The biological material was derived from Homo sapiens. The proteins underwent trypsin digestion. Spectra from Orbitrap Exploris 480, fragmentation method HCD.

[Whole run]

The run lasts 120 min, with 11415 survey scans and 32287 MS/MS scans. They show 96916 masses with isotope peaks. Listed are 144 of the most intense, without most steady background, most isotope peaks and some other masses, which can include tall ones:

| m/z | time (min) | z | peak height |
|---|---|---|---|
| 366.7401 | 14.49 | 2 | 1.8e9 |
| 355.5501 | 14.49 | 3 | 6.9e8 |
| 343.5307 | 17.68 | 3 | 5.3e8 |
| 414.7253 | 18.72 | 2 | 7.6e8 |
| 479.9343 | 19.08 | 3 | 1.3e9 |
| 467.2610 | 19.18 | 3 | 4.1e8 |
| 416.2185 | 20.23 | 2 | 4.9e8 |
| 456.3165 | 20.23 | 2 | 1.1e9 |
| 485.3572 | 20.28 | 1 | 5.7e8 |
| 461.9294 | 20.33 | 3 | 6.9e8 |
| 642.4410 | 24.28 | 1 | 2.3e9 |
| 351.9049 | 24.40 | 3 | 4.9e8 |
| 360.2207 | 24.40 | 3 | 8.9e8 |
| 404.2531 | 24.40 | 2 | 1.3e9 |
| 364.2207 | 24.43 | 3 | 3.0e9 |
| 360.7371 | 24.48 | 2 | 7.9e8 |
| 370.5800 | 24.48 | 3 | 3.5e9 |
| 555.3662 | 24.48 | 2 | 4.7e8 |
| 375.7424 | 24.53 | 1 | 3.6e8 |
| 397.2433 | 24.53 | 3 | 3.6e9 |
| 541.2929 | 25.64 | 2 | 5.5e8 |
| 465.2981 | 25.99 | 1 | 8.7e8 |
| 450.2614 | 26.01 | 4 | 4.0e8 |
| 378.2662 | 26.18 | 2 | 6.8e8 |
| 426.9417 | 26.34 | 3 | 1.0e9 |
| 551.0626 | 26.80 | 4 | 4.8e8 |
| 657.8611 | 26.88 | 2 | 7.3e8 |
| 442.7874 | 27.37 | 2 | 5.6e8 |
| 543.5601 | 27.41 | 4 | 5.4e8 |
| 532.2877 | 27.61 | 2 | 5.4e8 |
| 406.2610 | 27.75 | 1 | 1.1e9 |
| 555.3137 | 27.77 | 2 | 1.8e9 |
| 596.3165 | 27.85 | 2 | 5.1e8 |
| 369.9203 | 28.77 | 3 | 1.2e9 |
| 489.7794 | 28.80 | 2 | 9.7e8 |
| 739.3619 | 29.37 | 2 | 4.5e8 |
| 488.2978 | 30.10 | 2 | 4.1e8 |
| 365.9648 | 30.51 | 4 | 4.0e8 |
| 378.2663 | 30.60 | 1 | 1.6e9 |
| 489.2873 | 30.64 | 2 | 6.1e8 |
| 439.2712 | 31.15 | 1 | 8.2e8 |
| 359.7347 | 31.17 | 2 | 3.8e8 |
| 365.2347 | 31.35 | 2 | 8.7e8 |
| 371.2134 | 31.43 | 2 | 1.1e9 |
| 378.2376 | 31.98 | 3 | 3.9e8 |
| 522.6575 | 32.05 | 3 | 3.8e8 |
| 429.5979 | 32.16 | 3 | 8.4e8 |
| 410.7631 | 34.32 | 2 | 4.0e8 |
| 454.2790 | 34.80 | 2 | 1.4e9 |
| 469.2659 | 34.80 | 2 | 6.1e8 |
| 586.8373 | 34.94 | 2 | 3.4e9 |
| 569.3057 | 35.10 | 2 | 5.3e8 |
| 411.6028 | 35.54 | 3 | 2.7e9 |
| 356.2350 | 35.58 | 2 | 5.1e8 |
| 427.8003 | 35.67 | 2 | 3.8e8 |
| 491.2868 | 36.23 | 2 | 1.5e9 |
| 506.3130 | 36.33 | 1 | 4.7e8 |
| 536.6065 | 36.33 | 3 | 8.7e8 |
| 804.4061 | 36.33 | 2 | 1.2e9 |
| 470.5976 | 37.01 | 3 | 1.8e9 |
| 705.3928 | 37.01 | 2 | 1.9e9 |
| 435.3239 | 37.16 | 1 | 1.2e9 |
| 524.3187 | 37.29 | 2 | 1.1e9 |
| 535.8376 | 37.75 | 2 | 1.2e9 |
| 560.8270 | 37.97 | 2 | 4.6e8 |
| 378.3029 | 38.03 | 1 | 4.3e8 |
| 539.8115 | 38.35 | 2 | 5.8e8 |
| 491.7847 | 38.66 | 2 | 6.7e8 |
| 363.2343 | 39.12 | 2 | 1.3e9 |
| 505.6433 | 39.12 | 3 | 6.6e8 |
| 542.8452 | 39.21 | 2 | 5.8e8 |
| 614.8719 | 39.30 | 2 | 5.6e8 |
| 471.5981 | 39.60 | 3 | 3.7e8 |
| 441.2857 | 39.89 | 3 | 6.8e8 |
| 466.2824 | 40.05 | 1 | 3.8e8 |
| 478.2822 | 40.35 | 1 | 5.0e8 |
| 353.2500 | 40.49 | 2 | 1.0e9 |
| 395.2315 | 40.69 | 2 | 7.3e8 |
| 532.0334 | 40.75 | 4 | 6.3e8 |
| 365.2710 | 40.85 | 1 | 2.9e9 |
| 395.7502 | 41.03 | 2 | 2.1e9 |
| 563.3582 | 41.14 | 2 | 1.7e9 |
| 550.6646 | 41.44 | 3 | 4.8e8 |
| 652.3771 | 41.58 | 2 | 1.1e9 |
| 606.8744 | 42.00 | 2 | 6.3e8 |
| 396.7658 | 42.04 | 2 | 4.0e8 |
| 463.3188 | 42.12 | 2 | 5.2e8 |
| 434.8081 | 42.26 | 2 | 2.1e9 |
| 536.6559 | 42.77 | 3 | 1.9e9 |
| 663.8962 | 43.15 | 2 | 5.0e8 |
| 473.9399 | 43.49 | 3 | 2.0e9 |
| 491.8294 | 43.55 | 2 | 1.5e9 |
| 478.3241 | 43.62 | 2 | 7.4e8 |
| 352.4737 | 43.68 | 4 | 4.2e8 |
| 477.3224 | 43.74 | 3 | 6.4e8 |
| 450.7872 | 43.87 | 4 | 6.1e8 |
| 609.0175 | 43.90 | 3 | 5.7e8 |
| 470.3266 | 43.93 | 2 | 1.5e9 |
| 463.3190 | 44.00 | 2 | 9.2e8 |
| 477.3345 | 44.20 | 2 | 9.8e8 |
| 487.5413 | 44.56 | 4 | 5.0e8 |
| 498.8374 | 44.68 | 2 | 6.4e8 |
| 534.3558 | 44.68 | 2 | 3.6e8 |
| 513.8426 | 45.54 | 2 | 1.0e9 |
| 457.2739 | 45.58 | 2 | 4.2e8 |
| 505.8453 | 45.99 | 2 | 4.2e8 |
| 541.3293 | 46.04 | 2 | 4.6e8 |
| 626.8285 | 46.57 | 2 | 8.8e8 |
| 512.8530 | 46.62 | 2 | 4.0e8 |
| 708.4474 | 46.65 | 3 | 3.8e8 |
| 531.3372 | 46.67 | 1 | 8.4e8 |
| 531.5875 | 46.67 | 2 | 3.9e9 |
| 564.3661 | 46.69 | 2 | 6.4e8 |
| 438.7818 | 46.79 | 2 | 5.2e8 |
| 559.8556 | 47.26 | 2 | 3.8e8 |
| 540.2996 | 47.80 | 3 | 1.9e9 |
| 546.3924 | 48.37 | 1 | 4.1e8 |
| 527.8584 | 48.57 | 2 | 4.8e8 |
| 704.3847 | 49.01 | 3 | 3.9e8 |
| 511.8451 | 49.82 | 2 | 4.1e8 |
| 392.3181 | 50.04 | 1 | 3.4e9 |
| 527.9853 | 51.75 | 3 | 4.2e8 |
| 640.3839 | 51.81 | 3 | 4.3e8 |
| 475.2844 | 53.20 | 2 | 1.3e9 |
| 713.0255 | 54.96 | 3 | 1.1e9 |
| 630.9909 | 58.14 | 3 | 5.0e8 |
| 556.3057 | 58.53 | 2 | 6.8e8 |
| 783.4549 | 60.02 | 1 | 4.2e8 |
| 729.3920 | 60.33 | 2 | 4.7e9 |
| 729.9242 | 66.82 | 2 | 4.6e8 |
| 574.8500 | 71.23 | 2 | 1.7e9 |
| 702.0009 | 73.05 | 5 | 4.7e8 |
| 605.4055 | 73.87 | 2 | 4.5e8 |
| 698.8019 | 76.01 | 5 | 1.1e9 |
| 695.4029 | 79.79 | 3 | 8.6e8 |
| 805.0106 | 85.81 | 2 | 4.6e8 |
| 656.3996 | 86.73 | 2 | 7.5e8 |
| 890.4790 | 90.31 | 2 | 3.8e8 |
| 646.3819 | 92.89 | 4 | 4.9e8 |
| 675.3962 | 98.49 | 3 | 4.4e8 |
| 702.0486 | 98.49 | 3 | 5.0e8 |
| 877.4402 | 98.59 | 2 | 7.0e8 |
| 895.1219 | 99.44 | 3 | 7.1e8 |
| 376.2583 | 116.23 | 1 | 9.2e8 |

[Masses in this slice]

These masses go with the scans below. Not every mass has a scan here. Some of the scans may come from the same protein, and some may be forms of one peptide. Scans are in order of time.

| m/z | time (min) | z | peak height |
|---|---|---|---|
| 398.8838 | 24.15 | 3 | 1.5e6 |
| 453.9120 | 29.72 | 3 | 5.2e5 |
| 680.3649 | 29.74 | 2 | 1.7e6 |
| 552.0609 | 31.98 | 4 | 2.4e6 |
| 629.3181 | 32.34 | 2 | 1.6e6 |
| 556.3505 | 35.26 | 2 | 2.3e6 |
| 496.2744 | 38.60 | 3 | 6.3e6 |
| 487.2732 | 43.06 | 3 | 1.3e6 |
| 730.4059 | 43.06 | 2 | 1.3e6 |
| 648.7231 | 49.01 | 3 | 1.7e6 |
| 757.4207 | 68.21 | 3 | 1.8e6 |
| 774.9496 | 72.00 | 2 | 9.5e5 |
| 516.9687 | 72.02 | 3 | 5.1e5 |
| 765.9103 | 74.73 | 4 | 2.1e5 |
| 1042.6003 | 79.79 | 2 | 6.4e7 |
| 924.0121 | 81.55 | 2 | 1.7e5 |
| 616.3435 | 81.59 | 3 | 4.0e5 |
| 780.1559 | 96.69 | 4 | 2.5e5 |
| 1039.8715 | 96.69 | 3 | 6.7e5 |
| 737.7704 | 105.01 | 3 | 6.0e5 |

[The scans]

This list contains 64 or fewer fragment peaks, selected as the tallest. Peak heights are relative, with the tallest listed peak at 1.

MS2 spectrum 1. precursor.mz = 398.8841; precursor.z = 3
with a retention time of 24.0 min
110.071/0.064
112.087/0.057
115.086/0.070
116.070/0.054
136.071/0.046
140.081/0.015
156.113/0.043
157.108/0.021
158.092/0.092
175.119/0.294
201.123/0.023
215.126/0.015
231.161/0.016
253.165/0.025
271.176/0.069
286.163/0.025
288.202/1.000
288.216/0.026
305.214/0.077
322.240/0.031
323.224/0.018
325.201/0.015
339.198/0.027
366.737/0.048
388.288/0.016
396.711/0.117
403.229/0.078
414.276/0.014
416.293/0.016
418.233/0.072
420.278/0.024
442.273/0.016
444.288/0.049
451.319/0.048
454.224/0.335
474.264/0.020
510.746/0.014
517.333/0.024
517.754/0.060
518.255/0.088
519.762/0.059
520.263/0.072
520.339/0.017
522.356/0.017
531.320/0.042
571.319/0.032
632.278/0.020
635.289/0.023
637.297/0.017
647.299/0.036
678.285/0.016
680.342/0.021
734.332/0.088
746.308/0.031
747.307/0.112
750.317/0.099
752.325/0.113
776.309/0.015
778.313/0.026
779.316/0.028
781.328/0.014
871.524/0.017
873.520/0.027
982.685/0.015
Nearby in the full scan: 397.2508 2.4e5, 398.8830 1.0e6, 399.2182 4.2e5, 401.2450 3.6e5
Sequence: [TMTpro]-RSEDDLR (confidence 0.99)
From: Desmoplakin (DSP, P15924)
Assignments:
288.20  y2
454.22  b5++
175.12  y1
396.71  b4++
158.09  y1-NH3
518.26  y4
734.33  y6
403.23  y3
305.21  cleaved tag
271.18  y2-NH3
112.09  Imm-R-NH3
531.32  b2-NH3
647.30  y5
339.20  b3++
157.11  y1-H2O
231.16  b1++

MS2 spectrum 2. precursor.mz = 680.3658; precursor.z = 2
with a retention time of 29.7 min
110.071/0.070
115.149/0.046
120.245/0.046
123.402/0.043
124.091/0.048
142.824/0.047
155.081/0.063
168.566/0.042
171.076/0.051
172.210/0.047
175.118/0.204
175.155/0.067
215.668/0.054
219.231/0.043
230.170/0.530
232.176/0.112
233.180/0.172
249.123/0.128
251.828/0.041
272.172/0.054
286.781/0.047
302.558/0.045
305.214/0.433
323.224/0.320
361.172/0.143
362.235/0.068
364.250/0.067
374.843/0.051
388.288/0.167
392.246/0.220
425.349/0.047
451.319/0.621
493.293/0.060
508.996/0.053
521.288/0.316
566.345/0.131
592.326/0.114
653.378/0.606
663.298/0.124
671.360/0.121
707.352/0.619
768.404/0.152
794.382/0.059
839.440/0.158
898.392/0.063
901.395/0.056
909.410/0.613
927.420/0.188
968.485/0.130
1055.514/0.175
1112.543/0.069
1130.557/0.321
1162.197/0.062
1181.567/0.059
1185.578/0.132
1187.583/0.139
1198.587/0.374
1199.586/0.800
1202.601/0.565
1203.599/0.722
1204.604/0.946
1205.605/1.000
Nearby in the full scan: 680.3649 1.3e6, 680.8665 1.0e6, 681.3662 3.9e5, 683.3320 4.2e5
Sequence: [TMTpro]-SEADSDK[TMTpro] (confidence 0.99)
From: Desmoplakin (DSP, P15924)
Assignments:
451.32  y1
707.35  b4
909.41  b6
653.38  y3
305.21  cleaved tag
521.29  b2
392.25  b1
839.44  y5
768.40  y4
566.35  y2
968.49  y6
671.36  p-H2O++
592.33  b3
364.25  a1
493.29  a2
794.38  b5

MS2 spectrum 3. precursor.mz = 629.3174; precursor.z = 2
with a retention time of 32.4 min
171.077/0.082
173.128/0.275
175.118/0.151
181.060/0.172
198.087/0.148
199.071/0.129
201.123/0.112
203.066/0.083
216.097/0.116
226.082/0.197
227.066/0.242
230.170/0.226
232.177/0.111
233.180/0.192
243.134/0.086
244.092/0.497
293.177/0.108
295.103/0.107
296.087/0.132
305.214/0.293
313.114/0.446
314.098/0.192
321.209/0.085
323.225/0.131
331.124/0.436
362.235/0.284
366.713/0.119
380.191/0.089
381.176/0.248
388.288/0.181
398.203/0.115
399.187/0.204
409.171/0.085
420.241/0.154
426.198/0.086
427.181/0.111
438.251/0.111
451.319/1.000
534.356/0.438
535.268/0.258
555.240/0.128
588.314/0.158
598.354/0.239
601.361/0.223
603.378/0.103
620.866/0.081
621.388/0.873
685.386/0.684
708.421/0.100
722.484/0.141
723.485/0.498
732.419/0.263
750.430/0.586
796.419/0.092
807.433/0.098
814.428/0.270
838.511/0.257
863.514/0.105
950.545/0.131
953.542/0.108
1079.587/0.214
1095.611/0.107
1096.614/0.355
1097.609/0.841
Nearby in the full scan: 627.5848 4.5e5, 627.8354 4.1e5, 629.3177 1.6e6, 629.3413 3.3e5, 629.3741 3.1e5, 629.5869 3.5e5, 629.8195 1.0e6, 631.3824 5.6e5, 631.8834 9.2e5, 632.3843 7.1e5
Sequence: QDSLESM[Oxidation]K[TMTpro] (confidence 0.99)
From: Desmoplakin (DSP, P15924)
Assignments:
451.32  y1
621.39  y3-CH4SO
685.39  y3
750.43  y4-CH4SO
244.09  b2
313.11  b3-H2O
534.36  y2-CH4SO
331.12  b3
305.21  cleaved tag
814.43  y4
227.07  b2-NH3
598.35  y2
226.08  b2-H2O
314.10  b3-NH3
950.55  y6-CH4SO
555.24  b5-H2O
216.10  a2
427.18  b4-NH3
863.51  y5-CH4SO
796.42  y4-H2O
426.20  b4-H2O

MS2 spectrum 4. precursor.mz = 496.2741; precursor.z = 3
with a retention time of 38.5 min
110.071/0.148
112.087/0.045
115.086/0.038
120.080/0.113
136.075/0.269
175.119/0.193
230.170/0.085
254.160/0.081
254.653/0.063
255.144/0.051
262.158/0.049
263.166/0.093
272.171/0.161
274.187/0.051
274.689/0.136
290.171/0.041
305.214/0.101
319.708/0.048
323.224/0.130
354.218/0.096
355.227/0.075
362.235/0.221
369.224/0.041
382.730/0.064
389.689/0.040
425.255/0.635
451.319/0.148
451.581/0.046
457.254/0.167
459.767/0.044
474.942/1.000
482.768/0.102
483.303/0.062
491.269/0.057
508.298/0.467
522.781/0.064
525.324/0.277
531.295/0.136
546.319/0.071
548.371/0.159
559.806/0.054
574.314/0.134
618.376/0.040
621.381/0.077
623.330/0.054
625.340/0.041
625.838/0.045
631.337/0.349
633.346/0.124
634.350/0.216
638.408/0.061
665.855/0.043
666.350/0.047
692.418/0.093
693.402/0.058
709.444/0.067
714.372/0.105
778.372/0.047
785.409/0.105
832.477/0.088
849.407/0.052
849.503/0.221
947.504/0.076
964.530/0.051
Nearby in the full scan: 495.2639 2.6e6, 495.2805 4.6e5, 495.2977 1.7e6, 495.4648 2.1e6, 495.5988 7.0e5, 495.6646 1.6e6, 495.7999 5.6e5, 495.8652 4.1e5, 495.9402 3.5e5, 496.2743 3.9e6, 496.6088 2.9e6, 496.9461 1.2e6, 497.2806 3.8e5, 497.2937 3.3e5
Sequence: [TMTpro]-GPDGM[Oxidation]ALPRPR (confidence 0.99)
From: Major vault protein (MVP, Q14764)
Assignments:
474.94  p-CH4SO+++
425.26  y8-CH4SO++
508.30  y4-NH3
631.34  b4
525.32  y4
849.50  y8-CH4SO
362.24  b1
175.12  y1
457.25  y8++
272.17  y2
574.31  b3
785.41  b6-CH4SO
714.37  b5-CH4SO
305.21  cleaved tag
263.17  y4++
692.42  y6-NH3
254.16  y2-H2O
621.38  y5-NH3
355.23  y6++
546.32  a3
709.44  y6
254.65  y4-NH3++
638.41  y5
849.41  b6
964.53  y9-CH4SO
255.14  y2-NH3
319.71  y5++
778.37  b5
112.09  Imm-R-NH3

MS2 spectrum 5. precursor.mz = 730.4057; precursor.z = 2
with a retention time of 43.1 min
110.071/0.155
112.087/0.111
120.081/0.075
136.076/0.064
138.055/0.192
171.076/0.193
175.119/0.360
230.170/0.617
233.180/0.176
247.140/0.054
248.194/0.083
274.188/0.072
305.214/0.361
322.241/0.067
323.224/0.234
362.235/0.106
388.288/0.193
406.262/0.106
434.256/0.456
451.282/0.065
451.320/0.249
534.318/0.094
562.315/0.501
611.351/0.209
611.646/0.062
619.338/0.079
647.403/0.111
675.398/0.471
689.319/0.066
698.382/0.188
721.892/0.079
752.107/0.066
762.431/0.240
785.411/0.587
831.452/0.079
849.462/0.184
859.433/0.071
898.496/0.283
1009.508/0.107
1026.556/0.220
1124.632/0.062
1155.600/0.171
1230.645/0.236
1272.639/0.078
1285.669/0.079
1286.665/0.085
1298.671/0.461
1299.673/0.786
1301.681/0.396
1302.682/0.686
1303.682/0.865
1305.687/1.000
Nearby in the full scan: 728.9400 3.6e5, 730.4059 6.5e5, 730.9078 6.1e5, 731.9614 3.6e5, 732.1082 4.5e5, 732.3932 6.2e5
Sequence: [TMTpro]-EQLSSC[Carbamidomethyl]K[TMTpro] (confidence 0.99)
From: Uncharacterized protein C11orf96 (C11orf96, Q7Z7L8)
Assignments:
785.41  y4
562.32  b2
675.40  b3
434.26  b1
305.21  cleaved tag
898.50  y5
451.32  y1
762.43  b4
1026.56  y6
611.35  y2
698.38  y3
849.46  b5
647.40  a3
406.26  a1
534.32  a2
831.45  b5-H2O
721.89  p-NH3++

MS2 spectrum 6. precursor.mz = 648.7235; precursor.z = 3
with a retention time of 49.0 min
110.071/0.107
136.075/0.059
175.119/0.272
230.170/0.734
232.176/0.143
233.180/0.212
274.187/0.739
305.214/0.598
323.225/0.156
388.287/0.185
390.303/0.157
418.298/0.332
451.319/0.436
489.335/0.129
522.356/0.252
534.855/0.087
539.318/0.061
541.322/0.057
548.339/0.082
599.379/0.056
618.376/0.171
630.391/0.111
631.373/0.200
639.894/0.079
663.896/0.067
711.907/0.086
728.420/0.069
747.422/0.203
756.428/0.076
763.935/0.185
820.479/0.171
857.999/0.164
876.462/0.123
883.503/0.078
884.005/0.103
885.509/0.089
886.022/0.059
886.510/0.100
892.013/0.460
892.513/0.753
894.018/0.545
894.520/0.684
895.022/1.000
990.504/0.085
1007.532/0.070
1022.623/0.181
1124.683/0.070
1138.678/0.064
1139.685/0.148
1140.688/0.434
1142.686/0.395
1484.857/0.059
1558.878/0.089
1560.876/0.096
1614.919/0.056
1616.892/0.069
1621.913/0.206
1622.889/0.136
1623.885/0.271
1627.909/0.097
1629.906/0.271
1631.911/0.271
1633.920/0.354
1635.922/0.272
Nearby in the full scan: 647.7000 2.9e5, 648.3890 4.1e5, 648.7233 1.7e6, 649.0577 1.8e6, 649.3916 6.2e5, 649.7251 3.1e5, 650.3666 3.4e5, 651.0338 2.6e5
Sequence: [TMTpro]-LAEEENK[TMTpro]AK[TMTpro] (confidence 0.99)
From: Peptidyl-prolyl cis-trans isomerase FKBP4 (FKBP4, Q02790)
Assignments:
305.21  cleaved tag
451.32  y1
418.30  b1
522.36  y2
747.42  b4
763.94  y8++
618.38  b3
390.30  a1
489.34  b2
876.46  b5
534.86  y4++
711.91  b7++
990.50  b6
728.42  y7++
663.90  y6++
599.38  y5++

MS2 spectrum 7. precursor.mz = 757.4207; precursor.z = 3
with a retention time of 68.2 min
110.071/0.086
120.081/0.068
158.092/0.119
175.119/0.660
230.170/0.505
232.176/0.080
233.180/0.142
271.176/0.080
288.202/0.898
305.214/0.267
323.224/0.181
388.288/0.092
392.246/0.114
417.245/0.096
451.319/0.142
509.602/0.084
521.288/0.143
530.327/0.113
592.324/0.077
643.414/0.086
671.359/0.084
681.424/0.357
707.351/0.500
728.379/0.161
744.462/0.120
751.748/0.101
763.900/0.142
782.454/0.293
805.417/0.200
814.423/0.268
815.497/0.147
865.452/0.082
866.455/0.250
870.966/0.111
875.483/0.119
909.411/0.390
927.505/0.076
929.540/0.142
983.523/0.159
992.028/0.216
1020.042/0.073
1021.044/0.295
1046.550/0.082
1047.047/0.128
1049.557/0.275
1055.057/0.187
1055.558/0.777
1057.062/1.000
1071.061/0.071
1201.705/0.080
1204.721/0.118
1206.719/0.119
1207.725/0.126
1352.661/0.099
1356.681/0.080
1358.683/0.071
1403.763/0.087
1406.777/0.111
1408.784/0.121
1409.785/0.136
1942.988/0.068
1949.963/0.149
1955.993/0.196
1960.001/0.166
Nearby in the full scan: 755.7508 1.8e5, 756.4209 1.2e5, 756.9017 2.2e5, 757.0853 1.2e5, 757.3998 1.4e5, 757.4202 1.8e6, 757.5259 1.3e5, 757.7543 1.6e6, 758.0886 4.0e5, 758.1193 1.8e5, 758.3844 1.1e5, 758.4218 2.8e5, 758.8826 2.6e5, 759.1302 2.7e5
Compared with scan 2, this peptide measures about 910.52 Da heavier. Shared peaks include scan 2's b1, b2, b3, b4 and b6.
Sequence: [TMTpro]-SEADSDK[TMTpro]NATILELR (confidence 0.99)
From: Desmoplakin (DSP, P15924)
Assignments:
288.20  y2
175.12  y1
707.35  b4
909.41  b6
681.42  y9++
782.45  y11++
814.42  b10++
305.21  cleaved tag
992.03  b13++
805.42  b10-H2O++
728.38  b8++
983.52  b13-NH3++
815.50  y7
521.29  b2
929.54  y8
763.90  b9++
744.46  y6
875.48  y13++
158.09  y1-NH3
392.25  b1
530.33  y4
870.97  b11++
751.75  p-NH3+++
417.25  y3
643.41  y5
671.36  b7++
271.18  y2-NH3
592.32  b3
927.51  b12++

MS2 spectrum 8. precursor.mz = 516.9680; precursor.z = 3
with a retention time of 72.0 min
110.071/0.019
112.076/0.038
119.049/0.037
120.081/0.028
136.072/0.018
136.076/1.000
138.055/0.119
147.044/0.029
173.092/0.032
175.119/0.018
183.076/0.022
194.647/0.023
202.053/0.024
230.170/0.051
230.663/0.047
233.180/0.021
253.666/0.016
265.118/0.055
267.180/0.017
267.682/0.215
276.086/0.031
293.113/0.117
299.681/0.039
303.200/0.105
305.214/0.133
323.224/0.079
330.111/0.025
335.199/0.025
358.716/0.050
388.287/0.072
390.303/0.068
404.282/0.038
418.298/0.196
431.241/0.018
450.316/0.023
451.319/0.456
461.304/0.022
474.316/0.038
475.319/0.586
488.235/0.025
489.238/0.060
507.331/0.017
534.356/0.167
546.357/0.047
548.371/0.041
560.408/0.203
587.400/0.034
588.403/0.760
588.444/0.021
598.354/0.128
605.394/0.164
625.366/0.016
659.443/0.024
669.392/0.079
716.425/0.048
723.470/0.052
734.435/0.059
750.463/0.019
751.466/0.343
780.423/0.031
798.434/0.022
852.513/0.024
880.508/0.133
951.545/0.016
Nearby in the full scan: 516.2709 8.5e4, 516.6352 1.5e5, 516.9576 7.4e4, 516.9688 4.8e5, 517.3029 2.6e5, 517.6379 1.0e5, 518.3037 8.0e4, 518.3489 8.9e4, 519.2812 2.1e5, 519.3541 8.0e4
Sequence: [TMTpro]-LGIYEAM[Oxidation]K[TMTpro] (confidence 0.99)
From: Desmoplakin (DSP, P15924)
Assignments:
136.08  Imm-Y
588.40  b3
475.32  b2
451.32  y1
751.47  b4
267.68  y2-CH4SO++
560.41  a3
418.30  b1
534.36  y2-CH4SO
605.39  y3-CH4SO
305.21  cleaved tag
880.51  b5
598.35  y2
293.11  int. YE
303.20  y3-CH4SO++
669.39  y3
390.30  a1
734.44  y4-CH4SO
265.12  int. YE-CO
723.47  a4
299.68  y2++
780.42  y4-H2O
335.20  y3++
852.51  a5
798.43  y4
951.55  b6

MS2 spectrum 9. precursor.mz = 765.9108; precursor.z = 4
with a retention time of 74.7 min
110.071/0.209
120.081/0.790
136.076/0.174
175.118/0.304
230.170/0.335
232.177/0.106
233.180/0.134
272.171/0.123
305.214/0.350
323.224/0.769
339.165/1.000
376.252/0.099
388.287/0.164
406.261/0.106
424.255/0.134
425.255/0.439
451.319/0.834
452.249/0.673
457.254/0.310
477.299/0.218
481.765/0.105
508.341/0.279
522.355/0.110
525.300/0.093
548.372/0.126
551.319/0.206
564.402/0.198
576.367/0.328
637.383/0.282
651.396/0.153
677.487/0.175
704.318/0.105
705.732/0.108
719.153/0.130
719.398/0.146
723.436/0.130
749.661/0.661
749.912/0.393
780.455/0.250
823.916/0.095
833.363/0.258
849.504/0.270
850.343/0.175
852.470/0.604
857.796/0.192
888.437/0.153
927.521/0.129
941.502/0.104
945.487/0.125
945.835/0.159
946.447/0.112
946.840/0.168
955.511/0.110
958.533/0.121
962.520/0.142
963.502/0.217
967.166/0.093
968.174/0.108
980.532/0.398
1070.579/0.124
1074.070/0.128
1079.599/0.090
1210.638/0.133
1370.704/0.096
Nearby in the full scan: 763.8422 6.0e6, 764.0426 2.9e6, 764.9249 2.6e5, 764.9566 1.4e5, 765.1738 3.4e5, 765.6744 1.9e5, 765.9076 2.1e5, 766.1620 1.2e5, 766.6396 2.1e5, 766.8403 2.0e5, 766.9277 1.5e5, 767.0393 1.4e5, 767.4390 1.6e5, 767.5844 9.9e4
Sequence: [TMTpro]-TAVFGFETSEAK[TMTpro]GPDGM[Oxidation]ALPRPR at M+2 (confidence 0.50) or [TMTpro]-TAVFGFETSEAK[TMTpro]GPDGMALP[Oxidation]RPR at M+2 (confidence 0.35) or something unlisted (confidence 0.15)
Localization is not certain.
From: Major vault protein (MVP, Q14764)
Assignments, taking the likeliest candidate:
120.08  Imm-F
425.26  y8-CH4SO++
305.21  cleaved tag
576.37  b3
457.25  y8++
175.12  y1
849.50  y8-CH4SO
780.46  b5
477.30  b2
723.44  b4
927.52  b6
548.37  a3
272.17  y2
406.26  b1

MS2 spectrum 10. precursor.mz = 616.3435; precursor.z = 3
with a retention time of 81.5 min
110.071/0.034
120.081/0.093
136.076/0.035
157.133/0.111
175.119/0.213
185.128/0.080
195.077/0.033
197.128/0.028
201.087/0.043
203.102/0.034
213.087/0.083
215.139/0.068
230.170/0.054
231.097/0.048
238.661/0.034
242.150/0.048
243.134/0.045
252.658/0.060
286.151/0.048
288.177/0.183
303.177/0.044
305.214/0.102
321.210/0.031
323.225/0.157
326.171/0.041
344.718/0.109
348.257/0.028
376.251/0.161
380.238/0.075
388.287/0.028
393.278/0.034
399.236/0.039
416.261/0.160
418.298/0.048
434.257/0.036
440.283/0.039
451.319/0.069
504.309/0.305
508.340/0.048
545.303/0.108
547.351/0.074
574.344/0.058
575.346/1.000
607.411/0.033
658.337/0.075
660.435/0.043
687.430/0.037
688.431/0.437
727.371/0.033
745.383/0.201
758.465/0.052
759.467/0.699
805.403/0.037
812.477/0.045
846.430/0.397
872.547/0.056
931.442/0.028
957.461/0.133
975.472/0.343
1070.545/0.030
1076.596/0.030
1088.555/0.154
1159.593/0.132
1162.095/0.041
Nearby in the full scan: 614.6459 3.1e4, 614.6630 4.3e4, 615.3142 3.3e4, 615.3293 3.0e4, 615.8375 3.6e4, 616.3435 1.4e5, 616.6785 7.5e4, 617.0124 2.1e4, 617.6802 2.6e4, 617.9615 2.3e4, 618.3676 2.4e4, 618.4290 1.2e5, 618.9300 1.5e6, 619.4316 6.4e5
Sequence: [TMTpro]-AQALAIETEAELQR (confidence 0.99)
From: Major vault protein (MVP, Q14764)
Assignments:
575.35  b3
759.47  b5
688.43  b4
846.43  y7
975.47  y8
504.31  b2
175.12  y1
745.38  y6
376.25  b1
416.26  y3
1088.56  y9
957.46  y8-H2O
1159.59  y10
157.13  int. AL-CO
545.30  y4
305.21  cleaved tag
213.09  int. ET-H2O
185.13  int. AL
547.35  a3
215.14  int. IE-CO
872.55  b6
242.15  int. LQ
286.15  y2-NH3
231.10  int. ET
243.13  int. IE
303.18  y2
660.44  a4
201.09  int. EA
399.24  y3-NH3
203.10  int. ET-CO
727.37  y6-H2O
1070.55  y9-H2O
348.26  a1

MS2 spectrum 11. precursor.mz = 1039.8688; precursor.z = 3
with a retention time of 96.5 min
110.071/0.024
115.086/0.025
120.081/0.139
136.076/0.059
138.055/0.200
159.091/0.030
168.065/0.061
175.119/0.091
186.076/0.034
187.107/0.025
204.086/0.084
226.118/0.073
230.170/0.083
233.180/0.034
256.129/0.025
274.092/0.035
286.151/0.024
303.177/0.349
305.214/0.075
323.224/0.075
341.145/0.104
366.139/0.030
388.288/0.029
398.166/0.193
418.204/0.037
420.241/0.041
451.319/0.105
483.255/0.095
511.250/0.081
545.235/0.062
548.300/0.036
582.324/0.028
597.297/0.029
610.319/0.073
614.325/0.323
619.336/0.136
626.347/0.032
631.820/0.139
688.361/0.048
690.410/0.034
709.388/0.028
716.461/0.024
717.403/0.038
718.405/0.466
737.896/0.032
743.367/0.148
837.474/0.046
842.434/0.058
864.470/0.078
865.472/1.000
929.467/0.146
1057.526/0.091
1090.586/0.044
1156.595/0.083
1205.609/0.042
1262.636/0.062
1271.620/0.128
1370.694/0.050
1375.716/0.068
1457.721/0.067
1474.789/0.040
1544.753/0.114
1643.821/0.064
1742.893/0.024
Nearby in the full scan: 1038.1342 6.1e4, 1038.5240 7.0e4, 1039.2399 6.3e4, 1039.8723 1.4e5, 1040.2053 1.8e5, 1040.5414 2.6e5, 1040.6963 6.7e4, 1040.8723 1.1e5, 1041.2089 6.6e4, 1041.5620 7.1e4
Sequence: [TMTpro]-DQAVFPQN[Deamidated]GLVVSSVDVQSVEPVDQR (confidence 0.98)
From: Major vault protein (MVP, Q14764)
Assignments:
865.47  b5
718.41  b4
303.18  y2
614.33  y5
398.17  int. PQN[Deamidated]G
743.37  y6
929.47  y8
120.08  Imm-F
619.34  b3
1271.62  y11
1544.75  y14
341.15  int. PQN[Deamidated]
175.12  y1
1057.53  y9
1156.60  y10
511.25  int. PQN[Deamidated]GL
305.21  cleaved tag
226.12  int. PQ
610.32  int. PQN[Deamidated]GLV
1375.72  b10
1457.72  y13
1643.82  y15
1262.64  b9
842.43  y7
1370.69  y12
837.47  a5
1090.59  b7
1205.61  b8
420.24  b1
1474.79  b11
418.20  y3
548.30  b2
690.41  a4
597.30  y5-NH3
187.11  int. VS
286.15  y2-NH3
1742.89  y16

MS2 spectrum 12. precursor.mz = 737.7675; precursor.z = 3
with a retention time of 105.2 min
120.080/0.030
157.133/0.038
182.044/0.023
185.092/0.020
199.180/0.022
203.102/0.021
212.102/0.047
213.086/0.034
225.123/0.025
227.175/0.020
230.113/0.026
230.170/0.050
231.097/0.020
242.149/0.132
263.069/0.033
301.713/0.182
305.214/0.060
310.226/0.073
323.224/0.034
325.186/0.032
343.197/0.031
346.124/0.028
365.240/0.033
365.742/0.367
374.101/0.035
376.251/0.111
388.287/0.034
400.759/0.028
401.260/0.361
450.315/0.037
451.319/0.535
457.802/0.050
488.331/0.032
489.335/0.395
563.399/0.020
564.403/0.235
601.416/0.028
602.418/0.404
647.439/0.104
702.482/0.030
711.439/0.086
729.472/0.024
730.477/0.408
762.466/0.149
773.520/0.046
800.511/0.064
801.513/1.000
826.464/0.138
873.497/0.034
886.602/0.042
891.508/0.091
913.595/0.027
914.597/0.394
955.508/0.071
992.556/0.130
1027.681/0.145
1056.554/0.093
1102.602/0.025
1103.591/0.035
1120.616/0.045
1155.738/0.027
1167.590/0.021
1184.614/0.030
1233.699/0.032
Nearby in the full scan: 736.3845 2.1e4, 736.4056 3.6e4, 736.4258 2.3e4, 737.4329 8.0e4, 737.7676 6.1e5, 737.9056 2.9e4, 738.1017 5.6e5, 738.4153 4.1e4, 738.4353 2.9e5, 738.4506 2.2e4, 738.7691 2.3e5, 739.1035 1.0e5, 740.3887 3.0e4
Sequence: [TMTpro]-ALLQAILQTEDM[Oxidation]LK[TMTpro] (confidence 0.99)
From: Desmoplakin (DSP, P15924)
Assignments:
801.51  b5
451.32  y1
730.48  b4
602.42  b3
489.34  b2
914.60  b6
564.40  y2
762.47  y4-CH4SO
1027.68  b7
826.46  y4
242.15  int. LQ
992.56  y6-CH4SO
376.25  b1
647.44  y3-CH4SO
1056.55  y6
891.51  y5-CH4SO
711.44  y3
955.51  y5
305.21  cleaved tag
212.10  int. QT-H2O
773.52  a5
1120.62  y7-CH4SO
886.60  a6
213.09  int. TE-H2O
263.07  int. DM[Oxidation]
1233.70  y8-CH4SO
325.19  int. LQT-H2O
343.20  int. LQT
702.48  a4
1184.61  y7
346.12  int. TED
1155.74  b8
230.11  int. QT
199.18  int. LL-CO
1167.59  y7-NH3
203.10  int. TE-CO
227.18  int. LL
231.10  int. TE

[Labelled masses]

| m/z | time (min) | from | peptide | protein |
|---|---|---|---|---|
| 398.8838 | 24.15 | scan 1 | [TMTpro]-RSEDDLR | DSP |
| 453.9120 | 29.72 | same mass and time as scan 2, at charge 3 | [TMTpro]-SEADSDK[TMTpro] | DSP |
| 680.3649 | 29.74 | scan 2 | [TMTpro]-SEADSDK[TMTpro] | DSP |
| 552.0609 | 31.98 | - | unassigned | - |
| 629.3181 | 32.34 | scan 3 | QDSLESM[Oxidation]K[TMTpro] | DSP |
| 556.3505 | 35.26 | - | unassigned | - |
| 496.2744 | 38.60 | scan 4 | [TMTpro]-GPDGM[Oxidation]ALPRPR | MVP |
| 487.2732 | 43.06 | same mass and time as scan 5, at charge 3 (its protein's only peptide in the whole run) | [TMTpro]-EQLSSC[Carbamidomethyl]K[TMTpro] | C11orf96 (rests on one peptide) |
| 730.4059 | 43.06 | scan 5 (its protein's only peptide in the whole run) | [TMTpro]-EQLSSC[Carbamidomethyl]K[TMTpro] | C11orf96 (rests on one peptide) |
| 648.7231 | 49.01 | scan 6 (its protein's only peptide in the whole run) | [TMTpro]-LAEEENK[TMTpro]AK[TMTpro] | FKBP4 (rests on one peptide) |
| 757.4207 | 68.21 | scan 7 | [TMTpro]-SEADSDK[TMTpro]NATILELR | DSP |
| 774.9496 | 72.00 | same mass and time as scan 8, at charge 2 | [TMTpro]-LGIYEAM[Oxidation]K[TMTpro] | DSP |
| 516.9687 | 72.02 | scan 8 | [TMTpro]-LGIYEAM[Oxidation]K[TMTpro] | DSP |
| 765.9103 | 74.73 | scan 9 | [TMTpro]-TAVFGFETSEAK[TMTpro]GPDGM[Oxidation]ALPRPR at M+2 (site uncertain) | MVP |
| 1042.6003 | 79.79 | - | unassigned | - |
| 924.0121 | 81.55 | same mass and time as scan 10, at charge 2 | [TMTpro]-AQALAIETEAELQR | MVP |
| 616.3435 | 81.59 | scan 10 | [TMTpro]-AQALAIETEAELQR | MVP |
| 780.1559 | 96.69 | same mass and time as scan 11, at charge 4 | [TMTpro]-DQAVFPQN[Deamidated]GLVVSSVDVQSVEPVDQR | MVP |
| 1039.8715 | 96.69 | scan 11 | [TMTpro]-DQAVFPQN[Deamidated]GLVVSSVDVQSVEPVDQR | MVP |
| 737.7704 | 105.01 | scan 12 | [TMTpro]-ALLQAILQTEDM[Oxidation]LK[TMTpro] | DSP |

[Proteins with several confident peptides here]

- Scans 1, 2, 3, 7, 8 and 12: 6 peptides of Desmoplakin (DSP, P15924). These scans cover residues 772-785, 909-916, 1628-1634, 1739-1753 and 2272-2279 of its 2871 residues.
- Scans 4, 9, 10 and 11: 4 peptides of Major vault protein (MVP, Q14764). These scans cover residues 601-649 and 748-761 of its 893 residues.